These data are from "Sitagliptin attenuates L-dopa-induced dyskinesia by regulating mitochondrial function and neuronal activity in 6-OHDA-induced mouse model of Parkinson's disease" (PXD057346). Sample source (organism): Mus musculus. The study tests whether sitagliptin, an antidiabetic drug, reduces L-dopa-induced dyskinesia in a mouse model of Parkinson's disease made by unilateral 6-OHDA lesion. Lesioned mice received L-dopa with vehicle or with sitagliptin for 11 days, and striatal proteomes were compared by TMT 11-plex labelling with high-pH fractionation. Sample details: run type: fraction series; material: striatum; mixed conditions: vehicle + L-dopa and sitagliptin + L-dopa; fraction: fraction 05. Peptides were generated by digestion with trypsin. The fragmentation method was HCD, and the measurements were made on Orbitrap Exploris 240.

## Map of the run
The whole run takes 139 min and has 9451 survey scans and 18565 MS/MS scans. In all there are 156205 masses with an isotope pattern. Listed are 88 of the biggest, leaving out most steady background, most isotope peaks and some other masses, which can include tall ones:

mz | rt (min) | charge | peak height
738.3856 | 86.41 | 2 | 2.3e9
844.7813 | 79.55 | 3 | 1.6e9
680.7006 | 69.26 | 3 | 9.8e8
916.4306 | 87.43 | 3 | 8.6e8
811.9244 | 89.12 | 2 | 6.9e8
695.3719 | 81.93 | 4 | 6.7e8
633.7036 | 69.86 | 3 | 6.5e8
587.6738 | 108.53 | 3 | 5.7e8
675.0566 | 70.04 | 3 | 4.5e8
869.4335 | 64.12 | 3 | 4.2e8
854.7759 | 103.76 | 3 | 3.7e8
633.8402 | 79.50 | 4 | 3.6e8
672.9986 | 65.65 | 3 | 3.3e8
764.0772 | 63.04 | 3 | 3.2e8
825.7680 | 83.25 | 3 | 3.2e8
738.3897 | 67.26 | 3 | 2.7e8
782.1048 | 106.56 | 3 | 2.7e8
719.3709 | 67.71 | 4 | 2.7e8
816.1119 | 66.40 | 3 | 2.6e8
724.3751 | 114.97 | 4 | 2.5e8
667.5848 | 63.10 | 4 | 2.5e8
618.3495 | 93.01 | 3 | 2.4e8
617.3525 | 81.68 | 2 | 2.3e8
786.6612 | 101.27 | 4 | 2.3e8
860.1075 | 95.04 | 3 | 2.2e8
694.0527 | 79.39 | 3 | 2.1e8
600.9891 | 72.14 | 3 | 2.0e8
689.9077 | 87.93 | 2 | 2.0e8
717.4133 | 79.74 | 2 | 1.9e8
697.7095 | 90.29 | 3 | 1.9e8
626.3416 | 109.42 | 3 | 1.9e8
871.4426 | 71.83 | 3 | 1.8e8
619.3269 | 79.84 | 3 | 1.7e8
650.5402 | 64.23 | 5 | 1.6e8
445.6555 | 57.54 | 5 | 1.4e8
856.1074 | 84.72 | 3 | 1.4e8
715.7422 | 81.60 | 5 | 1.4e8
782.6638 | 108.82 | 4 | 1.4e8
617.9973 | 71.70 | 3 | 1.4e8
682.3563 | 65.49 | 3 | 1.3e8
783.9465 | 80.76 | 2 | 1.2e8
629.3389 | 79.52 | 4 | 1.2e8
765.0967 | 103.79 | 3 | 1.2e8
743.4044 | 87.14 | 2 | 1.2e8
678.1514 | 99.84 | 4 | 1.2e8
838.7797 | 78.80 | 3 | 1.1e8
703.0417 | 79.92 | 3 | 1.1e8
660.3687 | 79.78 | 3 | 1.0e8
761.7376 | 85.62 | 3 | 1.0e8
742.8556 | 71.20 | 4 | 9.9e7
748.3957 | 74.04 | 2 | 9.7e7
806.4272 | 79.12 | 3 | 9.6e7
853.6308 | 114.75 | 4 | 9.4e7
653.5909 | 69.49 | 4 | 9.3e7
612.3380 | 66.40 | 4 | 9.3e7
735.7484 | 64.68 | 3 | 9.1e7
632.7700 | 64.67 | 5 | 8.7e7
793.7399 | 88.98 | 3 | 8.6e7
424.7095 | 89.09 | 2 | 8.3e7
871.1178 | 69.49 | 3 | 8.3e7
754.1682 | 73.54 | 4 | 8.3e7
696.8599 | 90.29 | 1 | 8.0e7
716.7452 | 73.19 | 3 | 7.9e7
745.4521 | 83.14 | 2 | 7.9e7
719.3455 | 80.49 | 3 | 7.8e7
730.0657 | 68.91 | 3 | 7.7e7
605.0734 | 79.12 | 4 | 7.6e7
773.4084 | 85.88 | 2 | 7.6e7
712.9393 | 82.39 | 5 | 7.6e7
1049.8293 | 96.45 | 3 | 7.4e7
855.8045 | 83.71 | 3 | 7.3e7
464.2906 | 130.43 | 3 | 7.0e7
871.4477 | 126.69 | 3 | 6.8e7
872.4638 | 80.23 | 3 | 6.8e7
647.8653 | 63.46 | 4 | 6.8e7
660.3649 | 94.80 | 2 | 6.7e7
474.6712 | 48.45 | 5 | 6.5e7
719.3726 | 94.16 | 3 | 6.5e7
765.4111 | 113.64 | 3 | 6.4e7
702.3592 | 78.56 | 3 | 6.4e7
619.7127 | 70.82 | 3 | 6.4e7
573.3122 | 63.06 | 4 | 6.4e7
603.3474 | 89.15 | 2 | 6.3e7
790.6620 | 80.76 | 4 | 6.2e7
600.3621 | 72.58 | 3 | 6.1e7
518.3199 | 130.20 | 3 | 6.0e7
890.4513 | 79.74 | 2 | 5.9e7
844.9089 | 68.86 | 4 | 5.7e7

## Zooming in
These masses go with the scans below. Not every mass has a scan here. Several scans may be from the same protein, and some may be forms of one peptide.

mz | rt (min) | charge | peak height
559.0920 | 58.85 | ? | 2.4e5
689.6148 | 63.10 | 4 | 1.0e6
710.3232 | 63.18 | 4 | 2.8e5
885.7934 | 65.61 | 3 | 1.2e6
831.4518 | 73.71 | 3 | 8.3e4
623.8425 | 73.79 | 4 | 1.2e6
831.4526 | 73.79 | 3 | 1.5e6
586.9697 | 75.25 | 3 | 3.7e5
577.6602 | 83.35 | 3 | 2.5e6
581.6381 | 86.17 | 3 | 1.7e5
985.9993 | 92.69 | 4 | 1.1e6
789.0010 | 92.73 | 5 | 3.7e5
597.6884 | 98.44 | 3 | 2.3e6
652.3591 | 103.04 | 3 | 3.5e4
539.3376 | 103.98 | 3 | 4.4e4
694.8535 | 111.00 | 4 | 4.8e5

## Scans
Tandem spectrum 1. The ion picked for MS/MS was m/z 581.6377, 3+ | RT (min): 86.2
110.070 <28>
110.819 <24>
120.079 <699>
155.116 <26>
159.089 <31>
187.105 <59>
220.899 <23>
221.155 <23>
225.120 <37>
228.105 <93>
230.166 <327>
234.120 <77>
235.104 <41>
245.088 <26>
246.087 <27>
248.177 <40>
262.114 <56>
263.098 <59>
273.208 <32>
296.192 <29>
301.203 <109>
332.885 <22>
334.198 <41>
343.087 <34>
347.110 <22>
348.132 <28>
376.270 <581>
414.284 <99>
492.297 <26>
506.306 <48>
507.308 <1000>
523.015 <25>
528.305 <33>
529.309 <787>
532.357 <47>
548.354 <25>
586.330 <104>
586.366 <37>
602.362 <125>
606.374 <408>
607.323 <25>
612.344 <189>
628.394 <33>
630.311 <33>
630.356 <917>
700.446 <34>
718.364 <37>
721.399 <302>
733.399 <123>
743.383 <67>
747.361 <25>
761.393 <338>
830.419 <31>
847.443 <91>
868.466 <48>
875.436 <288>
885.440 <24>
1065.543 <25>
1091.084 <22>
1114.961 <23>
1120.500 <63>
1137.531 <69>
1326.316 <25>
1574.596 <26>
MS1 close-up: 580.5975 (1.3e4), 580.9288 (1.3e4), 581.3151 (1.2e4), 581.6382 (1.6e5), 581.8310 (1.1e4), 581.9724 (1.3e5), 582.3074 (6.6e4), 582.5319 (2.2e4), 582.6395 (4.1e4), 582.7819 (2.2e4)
Marked peaks: 376.27 y1, 507.31 y2, 606.37 y3, 721.40 y4, 868.47 y5, 301.20 b1, 414.28 b2, 529.31 b3, 630.36 b4, 761.39 b5, 875.44 b6, 1137.53 b8, 612.34 b4-H2O, 743.38 b5-H2O, 1120.50 b8-NH3, 273.21 a1, 602.36 a4, 733.40 a5, 847.44 a6, 234.12 internal NF-CO, 235.10 internal FD-CO, 246.09 internal MN, 262.11 internal NF, 263.10 internal FD, 120.08 F immonium, 230.17 tag ion
First choice: (tmt)-ALDTMNFDVMK(tmt)
Chance of being right: 0.99

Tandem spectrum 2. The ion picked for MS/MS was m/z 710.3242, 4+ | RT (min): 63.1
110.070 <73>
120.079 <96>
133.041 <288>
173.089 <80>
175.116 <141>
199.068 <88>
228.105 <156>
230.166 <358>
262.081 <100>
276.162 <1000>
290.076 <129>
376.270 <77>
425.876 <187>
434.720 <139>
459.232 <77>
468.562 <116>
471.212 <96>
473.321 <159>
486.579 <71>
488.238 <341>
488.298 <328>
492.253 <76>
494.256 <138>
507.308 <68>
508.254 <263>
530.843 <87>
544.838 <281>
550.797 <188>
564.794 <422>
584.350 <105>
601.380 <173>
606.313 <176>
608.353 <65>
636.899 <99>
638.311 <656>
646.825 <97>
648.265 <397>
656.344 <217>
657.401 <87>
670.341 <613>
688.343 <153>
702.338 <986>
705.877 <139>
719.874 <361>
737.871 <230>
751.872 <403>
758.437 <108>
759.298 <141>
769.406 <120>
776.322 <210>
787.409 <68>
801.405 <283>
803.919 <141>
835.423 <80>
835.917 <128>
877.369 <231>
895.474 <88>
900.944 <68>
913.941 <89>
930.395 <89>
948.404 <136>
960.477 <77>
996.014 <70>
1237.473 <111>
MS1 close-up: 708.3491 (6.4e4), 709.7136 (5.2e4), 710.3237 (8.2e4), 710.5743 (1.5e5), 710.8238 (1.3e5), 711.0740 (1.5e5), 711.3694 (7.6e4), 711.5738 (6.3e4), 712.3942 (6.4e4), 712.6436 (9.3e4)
Marked peaks: 175.12 y1, 276.16 y2, 488.24 y4, 648.27 y5, 776.32 y6, 877.37 y7, 948.40 y8, 1237.47 y10, 434.72 b5 2+, 508.25 b6 2+, 564.79 b7 2+, 638.31 b8 2+, 425.88 b8 3+, 702.34 b9 2+, 468.56 b9 3+, 751.87 b10 2+, 801.41 b11 2+, 471.21 y4-NH3, 759.30 y6-NH3, 930.40 y8-H2O, 173.09 internal AT, 262.08 internal C(cam)E-CO, 290.08 internal C(cam)E, 110.07 H immonium, 120.08 F immonium, 133.04 C(cam) immonium, 230.17 tag ion
First choice: (tmt)-ESERHFIM(ox)QVVC(cam)EATQC(cam)PDTR
Chance of being right: 0.99

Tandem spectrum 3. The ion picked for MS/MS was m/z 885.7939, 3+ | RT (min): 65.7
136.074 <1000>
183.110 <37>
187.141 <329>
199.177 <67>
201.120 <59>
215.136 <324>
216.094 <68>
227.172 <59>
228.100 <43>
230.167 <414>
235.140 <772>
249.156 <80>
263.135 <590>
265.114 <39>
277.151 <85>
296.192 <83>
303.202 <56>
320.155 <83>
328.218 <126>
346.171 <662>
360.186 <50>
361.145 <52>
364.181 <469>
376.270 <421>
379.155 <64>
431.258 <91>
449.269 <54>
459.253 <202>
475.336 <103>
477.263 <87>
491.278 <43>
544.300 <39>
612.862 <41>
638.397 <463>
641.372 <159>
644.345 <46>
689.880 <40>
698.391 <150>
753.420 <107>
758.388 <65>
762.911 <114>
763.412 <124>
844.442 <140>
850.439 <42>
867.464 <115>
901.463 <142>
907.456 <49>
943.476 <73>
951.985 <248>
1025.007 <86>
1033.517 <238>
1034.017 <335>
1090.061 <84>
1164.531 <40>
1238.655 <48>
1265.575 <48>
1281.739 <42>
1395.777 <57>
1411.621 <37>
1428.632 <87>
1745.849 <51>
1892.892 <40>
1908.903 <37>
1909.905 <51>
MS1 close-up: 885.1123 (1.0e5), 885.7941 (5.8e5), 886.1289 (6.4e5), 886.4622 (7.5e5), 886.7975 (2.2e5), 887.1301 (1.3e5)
Marked peaks: 376.27 y1, 475.34 y2, 638.40 y3, 867.46 y5, 612.86 y6 2+, 1281.74 y7, 641.37 y7 2+, 1395.78 y8, 698.39 y8 2+, 762.91 y9 2+, 844.44 y10 2+, 901.46 y11 2+, 1033.52 y13 2+, 1090.06 y14 2+, 263.14 b2, 364.18 b3, 477.26 b4, 951.99 b14 2+, 850.44 y5-NH3, 689.88 y8-NH3 2+, 1025.01 y13-NH3 2+, 346.17 b3-H2O, 459.25 b4-H2O, 235.14 a2, 449.27 a4, 183.11 internal VT-H2O, 187.14 internal TL-CO, 199.18 internal LI-CO, 201.12 internal VT, 215.14 internal TL, 216.09 internal TN, 227.17 internal LI, 249.16 internal IY-CO, 265.11 internal YT, 277.15 internal IY, 328.22 internal TLI, 361.15 internal YTN-H2O, 379.16 internal YTN, 491.28 internal TLIY, 644.35 internal GK(tmt)ND, 136.07 Y immonium, 230.17 tag ion, 763.41 y9 2+ isotope, 1034.02 y13 2+ isotope
First choice: YVTLIYTNYENGK(tmt)NDYVK(tmt)
Chance of being right: 0.99

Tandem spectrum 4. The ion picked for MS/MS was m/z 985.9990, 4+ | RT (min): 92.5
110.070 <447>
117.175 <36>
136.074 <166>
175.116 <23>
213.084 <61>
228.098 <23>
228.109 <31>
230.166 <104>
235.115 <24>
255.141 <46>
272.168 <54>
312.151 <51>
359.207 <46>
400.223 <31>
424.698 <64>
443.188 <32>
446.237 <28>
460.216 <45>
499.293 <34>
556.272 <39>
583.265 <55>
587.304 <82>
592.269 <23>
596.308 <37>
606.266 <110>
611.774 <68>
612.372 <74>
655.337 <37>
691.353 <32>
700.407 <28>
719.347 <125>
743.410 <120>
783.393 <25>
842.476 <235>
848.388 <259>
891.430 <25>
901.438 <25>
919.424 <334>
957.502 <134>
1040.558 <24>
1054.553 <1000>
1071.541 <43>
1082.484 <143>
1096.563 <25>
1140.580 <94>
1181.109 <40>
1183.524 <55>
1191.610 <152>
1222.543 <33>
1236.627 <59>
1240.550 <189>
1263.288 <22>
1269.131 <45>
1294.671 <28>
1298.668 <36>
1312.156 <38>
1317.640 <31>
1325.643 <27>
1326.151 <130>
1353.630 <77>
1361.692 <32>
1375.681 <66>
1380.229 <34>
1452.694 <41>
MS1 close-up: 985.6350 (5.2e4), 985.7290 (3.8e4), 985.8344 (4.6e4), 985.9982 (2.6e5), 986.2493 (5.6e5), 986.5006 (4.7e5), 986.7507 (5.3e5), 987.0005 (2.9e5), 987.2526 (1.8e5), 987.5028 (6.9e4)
Marked peaks: 175.12 y1, 272.17 y2, 400.22 y3, 499.29 y4, 612.37 y5, 743.41 y6, 842.48 y7, 957.50 y8, 1054.55 y9, 1191.61 y10, 596.31 y10 2+, 1181.11 y19 2+, 1294.67 y21 2+, 359.21 b1, 446.24 b2, 606.27 b3, 719.35 b4, 848.39 b5, 919.42 b6, 1082.48 b7, 1183.52 b8, 1240.55 b9, 1353.63 b10, 1452.69 b11, 1140.58 b17 2+, 1269.13 b19 2+, 1326.15 b20 2+, 1375.68 b21 2+, 255.14 y2-NH3, 587.30 y10-H2O 2+, 1236.63 y20-NH3 2+, 1222.54 b9-H2O, 1317.64 b20-NH3 2+, 691.35 a4, 891.43 a6, 1325.64 a10, 213.08 internal PD, 235.12 internal HP, 312.15 internal PDV, 443.19 internal PDVM, 556.27 internal PDVML, 655.34 internal PDVMLV, 110.07 H immonium, 136.07 Y immonium, 230.17 tag ion
First choice: (tmt)-ESC(cam)LEAYTGIVQGLK(tmt)GDQENVHPDVMLVQPR
Chance of being right: 0.99

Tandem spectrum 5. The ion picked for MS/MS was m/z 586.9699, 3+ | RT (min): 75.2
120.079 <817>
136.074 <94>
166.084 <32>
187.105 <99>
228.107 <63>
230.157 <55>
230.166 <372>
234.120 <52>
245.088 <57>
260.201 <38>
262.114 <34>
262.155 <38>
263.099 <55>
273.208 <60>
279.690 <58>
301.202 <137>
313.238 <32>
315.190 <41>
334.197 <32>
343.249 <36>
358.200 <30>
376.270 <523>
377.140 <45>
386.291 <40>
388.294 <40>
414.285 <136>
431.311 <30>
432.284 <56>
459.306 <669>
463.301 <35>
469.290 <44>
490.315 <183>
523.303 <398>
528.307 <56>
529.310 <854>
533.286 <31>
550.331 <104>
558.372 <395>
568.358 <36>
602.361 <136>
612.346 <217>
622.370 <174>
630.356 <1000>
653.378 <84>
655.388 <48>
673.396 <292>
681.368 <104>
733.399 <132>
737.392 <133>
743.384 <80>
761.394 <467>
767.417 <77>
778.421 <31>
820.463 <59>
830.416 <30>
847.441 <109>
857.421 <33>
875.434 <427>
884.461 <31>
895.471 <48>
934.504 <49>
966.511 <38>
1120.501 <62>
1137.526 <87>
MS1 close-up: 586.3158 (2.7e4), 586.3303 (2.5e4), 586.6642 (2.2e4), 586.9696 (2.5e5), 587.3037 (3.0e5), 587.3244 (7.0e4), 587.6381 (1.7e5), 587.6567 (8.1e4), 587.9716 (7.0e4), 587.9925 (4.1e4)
Compared with scan 1, this peptide measures about 16.00 Da heavier. The peaks in common include scan 1's b1, b2, b3, b4, b5, b6, b8 and y1. Moved by the same mass: that scan's y2 to 523.30, y3 to 622.37, y4 to 737.39, y5 to 884.46.
Marked peaks: 376.27 y1, 523.30 y2, 262.16 y2 2+, 622.37 y3, 737.39 y4, 884.46 y5, 301.20 b1, 414.29 b2, 529.31 b3, 630.36 b4, 761.39 b5, 875.43 b6, 1137.53 b8, 459.31 y2-CH4SO, 230.16 y2-CH4SO 2+, 558.37 y3-CH4SO, 673.40 y4-CH4SO, 820.46 y5-CH4SO, 934.50 y6-CH4SO, 612.35 b4-H2O, 743.38 b5-H2O, 857.42 b6-H2O, 1120.50 b8-NH3, 273.21 a1, 386.29 a2, 602.36 a4, 733.40 a5, 847.44 a6, 234.12 internal NF-CO, 262.11 internal NF, 263.10 internal FD, 377.14 internal NFD, 120.08 F immonium, 230.17 tag ion
First choice: (tmt)-ALDTMNFDVM(ox)K(tmt)
Chance of being right: 0.99
Another precursor seems to contribute: (tmt)-IFYNQAIMSSK(tmt) (3+, m/z 587.32): 463.30 y2, 490.32 b2, 550.33 y3, 653.38 b3, 681.37 y4, 767.42 b4, 895.47 b5, 966.51 b6

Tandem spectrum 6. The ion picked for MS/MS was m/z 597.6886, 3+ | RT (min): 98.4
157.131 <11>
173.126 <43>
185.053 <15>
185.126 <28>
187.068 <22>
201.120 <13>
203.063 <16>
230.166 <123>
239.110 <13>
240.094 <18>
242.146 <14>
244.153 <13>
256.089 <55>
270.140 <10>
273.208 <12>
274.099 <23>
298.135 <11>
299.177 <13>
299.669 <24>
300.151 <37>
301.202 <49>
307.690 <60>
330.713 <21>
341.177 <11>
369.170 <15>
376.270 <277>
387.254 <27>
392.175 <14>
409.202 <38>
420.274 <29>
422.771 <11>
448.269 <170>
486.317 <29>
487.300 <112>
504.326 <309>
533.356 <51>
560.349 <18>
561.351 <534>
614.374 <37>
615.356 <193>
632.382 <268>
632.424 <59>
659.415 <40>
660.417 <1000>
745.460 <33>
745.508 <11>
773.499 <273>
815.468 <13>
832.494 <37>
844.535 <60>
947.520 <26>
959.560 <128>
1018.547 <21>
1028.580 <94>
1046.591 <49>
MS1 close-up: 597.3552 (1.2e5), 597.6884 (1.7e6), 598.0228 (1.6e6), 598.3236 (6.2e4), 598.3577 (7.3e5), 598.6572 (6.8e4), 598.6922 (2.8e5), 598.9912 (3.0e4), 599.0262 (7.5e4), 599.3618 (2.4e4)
Marked peaks: 376.27 y1, 504.33 y2, 632.38 y3, 745.46 y4, 832.49 y5, 947.52 y6, 1018.55 y7, 301.20 b1, 448.27 b2, 561.35 b3, 660.42 b4, 773.50 b5, 844.54 b6, 959.56 b7, 1046.59 b8, 486.32 y2-H2O, 487.30 y2-NH3, 244.15 y2-NH3 2+, 614.37 y3-H2O, 615.36 y3-NH3, 815.47 y5-NH3, 1028.58 b8-H2O, 273.21 a1, 420.27 a2, 533.36 a3, 632.42 a4, 745.51 a5, 157.13 internal IA-CO, 173.13 internal SL-CO, 185.05 internal DS-H2O, 185.13 internal IA, 187.07 internal AD, 201.12 internal SL, 203.06 internal DS, 242.15 internal LQ, 256.09 internal ADS-H2O, 274.10 internal ADS, 300.15 internal IAD, 230.17 tag ion
First choice: (tmt)-AFLVIADSLQQK(tmt)
Chance of being right: 0.99

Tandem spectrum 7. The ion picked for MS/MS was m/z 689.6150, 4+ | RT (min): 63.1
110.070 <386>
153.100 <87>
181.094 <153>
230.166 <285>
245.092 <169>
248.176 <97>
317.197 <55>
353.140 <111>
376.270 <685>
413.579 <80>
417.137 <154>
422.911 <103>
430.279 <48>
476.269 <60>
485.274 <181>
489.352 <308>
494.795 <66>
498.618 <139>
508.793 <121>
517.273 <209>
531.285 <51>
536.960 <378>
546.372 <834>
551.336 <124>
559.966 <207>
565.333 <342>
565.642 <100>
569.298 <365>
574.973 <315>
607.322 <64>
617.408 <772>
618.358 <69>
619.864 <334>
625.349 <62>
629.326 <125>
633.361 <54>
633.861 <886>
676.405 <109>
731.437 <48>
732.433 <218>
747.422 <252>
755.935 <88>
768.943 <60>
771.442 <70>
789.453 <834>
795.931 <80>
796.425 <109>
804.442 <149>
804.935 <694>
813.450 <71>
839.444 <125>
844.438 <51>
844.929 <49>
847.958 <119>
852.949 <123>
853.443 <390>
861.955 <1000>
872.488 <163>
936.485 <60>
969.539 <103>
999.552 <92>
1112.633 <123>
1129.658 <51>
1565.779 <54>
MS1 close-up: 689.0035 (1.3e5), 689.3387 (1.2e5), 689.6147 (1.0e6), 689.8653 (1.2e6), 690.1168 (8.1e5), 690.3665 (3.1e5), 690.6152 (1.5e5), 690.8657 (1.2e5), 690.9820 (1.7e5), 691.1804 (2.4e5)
Marked peaks: 376.27 y1, 489.35 y2, 546.37 y3, 617.41 y4, 732.43 y5, 789.45 y6, 936.49 y7, 517.27 y8 2+, 317.20 b1, 430.28 b2, 618.36 b4, 731.44 b5, 508.79 b7 2+, 1129.66 b8, 565.33 b8 2+, 633.86 b9 2+, 422.91 b9 3+, 747.42 b11 2+, 498.62 b11 3+, 804.94 b12 2+, 536.96 b12 3+, 861.96 b13 2+, 574.97 b13 3+, 607.32 b14 3+, 771.44 y6-H2O, 872.49 y7-CH4SO, 969.54 y8-CH4SO, 485.27 y8-CH4SO 2+, 999.55 b7-NH3, 1112.63 b8-NH3, 625.35 b9-NH3 2+, 795.93 b12-H2O 2+, 796.43 b12-NH3 2+, 852.95 b13-H2O 2+, 853.44 b13-NH3 2+, 245.09 internal PM(ox), 417.14 internal PM(ox)GD, 110.07 H immonium, 230.17 tag ion
First choice: (tmt)-SLSTLRELHLNDNPM(ox)GDAGLK(tmt)
Chance of being right: 0.99

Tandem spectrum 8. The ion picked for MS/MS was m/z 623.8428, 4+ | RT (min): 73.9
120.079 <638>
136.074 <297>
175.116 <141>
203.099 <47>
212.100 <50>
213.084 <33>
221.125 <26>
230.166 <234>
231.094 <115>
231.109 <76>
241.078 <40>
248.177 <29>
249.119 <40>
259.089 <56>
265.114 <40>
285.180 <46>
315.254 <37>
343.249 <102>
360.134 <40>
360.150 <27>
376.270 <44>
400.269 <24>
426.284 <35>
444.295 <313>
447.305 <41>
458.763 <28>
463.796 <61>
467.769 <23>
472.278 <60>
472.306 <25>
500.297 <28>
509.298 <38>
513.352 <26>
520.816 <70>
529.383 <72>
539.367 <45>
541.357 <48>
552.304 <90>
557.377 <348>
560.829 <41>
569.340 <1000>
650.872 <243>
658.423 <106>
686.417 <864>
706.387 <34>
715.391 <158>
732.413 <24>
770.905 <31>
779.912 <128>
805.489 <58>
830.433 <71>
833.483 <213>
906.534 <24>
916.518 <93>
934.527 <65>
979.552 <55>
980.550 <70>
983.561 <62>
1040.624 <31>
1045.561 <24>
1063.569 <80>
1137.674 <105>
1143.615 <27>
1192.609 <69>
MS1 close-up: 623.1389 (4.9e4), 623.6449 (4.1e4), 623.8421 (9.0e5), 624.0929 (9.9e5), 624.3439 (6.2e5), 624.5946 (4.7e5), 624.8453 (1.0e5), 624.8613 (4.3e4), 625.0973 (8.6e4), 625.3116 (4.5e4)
Marked peaks: 175.12 y1, 472.28 y4, 463.80 y6 2+, 1040.62 y7, 520.82 y7 2+, 1137.67 y8, 650.87 y9 2+, 715.39 y10 2+, 779.91 y11 2+, 830.43 y12 2+, 343.25 b1, 444.30 b2, 557.38 b3, 686.42 b4, 833.48 b5, 934.53 b6, 1063.57 b7, 1192.61 b8, 552.30 y5-NH3, 560.83 y8-NH3 2+, 706.39 y10-H2O 2+, 770.91 y11-H2O 2+, 426.28 b2-H2O, 539.37 b3-H2O, 916.52 b6-H2O, 1045.56 b7-H2O, 315.25 a1, 529.38 a3, 658.42 a4, 805.49 a5, 906.53 a6, 203.10 internal TE-CO, 212.10 internal PN, 213.08 internal TE-H2O, 221.13 internal FT-CO, 231.09 internal TE, 231.11 internal FT-H2O, 241.08 internal EE-H2O, 249.12 internal FT, 259.09 internal EE, 360.13 internal TEE, 732.41 internal YPNK(tmt), 120.08 F immonium, 136.07 Y immonium, 230.17 tag ion
First choice: (tmt)-LTIEFTEEYPNK(tmt)PPTVR
Chance of being right: 0.99

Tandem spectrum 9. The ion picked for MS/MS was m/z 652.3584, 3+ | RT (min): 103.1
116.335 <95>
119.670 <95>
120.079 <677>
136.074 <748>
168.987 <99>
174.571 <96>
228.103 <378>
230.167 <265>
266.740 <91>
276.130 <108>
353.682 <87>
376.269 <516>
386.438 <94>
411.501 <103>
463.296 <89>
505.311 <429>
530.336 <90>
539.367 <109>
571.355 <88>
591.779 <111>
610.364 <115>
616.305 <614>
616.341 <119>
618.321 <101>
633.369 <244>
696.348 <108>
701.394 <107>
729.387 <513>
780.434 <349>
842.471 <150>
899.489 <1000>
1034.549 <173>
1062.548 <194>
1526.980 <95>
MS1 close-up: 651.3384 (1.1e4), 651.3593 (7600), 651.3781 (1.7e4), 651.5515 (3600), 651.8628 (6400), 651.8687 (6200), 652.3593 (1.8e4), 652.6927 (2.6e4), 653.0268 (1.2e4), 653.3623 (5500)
Marked peaks: 376.27 y1, 505.31 y2, 633.37 y3, 780.43 y4, 616.31 b3, 729.39 b4, 842.47 b5, 899.49 b6, 1062.55 b7, 616.34 y3-NH3, 701.39 a4, 276.13 internal FQ, 120.08 F immonium, 136.07 Y immonium, 230.17 tag ion
First choice: (tmt)-EQELLGYLFQEK(tmt)
Chance of being right: 0.99

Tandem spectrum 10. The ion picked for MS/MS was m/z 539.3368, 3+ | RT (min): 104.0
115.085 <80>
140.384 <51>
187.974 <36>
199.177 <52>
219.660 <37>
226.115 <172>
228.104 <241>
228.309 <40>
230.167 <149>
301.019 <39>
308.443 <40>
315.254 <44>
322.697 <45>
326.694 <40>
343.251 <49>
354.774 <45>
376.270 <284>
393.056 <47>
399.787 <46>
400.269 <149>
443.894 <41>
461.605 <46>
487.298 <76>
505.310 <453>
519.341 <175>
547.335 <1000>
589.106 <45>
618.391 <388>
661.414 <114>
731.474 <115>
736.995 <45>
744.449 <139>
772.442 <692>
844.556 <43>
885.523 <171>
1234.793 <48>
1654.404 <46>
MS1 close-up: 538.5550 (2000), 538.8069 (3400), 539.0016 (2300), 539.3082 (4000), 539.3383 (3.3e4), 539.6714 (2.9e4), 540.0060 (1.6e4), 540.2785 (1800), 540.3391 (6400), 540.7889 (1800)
Marked peaks: 376.27 y1, 505.31 y2, 618.39 y3, 731.47 y4, 844.56 y5, 343.25 b1, 400.27 b2, 547.34 b3, 772.44 b5, 885.52 b6, 487.30 y2-H2O, 315.25 a1, 519.34 a3, 744.45 a5, 226.12 internal PQ, 230.17 tag ion
First choice: (tmt)-LGFPQILLEK(tmt)
Chance of being right: 0.99

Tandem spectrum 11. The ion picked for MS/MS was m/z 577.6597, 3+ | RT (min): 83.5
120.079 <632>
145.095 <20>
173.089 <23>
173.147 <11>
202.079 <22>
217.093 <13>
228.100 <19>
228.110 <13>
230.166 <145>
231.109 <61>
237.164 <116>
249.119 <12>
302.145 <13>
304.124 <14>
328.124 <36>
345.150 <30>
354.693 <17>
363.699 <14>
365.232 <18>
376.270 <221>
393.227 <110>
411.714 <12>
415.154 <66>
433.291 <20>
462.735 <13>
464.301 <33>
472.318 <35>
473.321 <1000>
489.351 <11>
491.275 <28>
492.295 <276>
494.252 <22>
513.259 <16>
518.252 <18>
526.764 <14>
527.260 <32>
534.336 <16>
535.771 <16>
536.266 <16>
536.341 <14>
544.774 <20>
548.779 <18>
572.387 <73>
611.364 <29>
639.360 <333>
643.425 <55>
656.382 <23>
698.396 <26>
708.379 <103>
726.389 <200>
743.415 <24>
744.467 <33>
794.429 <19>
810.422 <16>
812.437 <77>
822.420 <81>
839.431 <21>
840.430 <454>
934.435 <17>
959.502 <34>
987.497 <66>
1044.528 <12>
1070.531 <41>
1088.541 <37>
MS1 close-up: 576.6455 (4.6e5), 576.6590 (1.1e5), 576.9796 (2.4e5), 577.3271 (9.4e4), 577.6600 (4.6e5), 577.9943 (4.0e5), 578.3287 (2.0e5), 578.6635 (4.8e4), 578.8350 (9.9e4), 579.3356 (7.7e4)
Marked peaks: 376.27 y1, 473.32 y2, 237.16 y2 2+, 572.39 y3, 643.43 y4, 744.47 y5, 393.23 b1, 492.30 b2, 639.36 b3, 726.39 b4, 840.43 b5, 987.50 b6, 1088.54 b7, 708.38 b4-H2O, 822.42 b5-H2O, 1070.53 b7-H2O, 365.23 a1, 464.30 a2, 611.36 a3, 698.40 a4, 812.44 a5, 959.50 a6, 145.10 internal TA-CO, 173.09 internal TA, 202.08 internal SN, 231.11 internal FT-H2O, 249.12 internal FT, 120.08 F immonium, 230.17 tag ion
First choice: (tmt)-YVFSNFTAVPK(tmt)
Chance of being right: 0.99

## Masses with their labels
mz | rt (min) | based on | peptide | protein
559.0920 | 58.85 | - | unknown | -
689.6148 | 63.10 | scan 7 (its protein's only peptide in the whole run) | (tmt)-SLSTLRELHLNDNPM(ox)GDAGLK(tmt) | Rnh1 (rests on one peptide)
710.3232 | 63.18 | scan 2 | (tmt)-ESERHFIM(ox)QVVC(cam)EATQC(cam)PDTR | Kpnb1
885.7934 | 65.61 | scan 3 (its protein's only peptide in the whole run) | YVTLIYTNYENGK(tmt)NDYVK(tmt) | Gstp1 (rests on one peptide)
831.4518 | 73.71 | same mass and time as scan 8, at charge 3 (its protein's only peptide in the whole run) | (tmt)-LTIEFTEEYPNK(tmt)PPTVR | Ube2a (rests on one peptide)
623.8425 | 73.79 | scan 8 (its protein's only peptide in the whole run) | (tmt)-LTIEFTEEYPNK(tmt)PPTVR | Ube2a (rests on one peptide)
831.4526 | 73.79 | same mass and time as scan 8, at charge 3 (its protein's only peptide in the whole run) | (tmt)-LTIEFTEEYPNK(tmt)PPTVR | Ube2a (rests on one peptide)
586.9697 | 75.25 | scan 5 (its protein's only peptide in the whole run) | (tmt)-ALDTMNFDVM(ox)K(tmt) | a variant or close relative of Pabpc1 (rests on one peptide)
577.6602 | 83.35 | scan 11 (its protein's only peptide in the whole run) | (tmt)-YVFSNFTAVPK(tmt) | Tsc2 (rests on one peptide)
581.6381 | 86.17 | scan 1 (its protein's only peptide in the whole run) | (tmt)-ALDTMNFDVMK(tmt) | a variant or close relative of Pabpc1 (rests on one peptide)
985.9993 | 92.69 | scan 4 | (tmt)-ESC(cam)LEAYTGIVQGLK(tmt)GDQENVHPDVMLVQPR | Kpnb1
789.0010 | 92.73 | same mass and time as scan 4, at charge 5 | (tmt)-ESC(cam)LEAYTGIVQGLK(tmt)GDQENVHPDVMLVQPR | Kpnb1
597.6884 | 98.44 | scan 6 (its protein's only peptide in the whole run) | (tmt)-AFLVIADSLQQK(tmt) | Fry (rests on one peptide)
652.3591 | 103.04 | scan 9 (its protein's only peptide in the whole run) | (tmt)-EQELLGYLFQEK(tmt) | Anln (rests on one peptide)
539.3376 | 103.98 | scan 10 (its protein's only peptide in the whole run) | (tmt)-LGFPQILLEK(tmt) | Arhgap39 (rests on one peptide)
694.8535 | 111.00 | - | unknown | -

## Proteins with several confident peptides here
- Scans 2 and 4: 2 peptides of Importin subunit beta-1 (Kpnb1, P70168). These scans cover residues 212-232 and 763-793 of its 876 residues.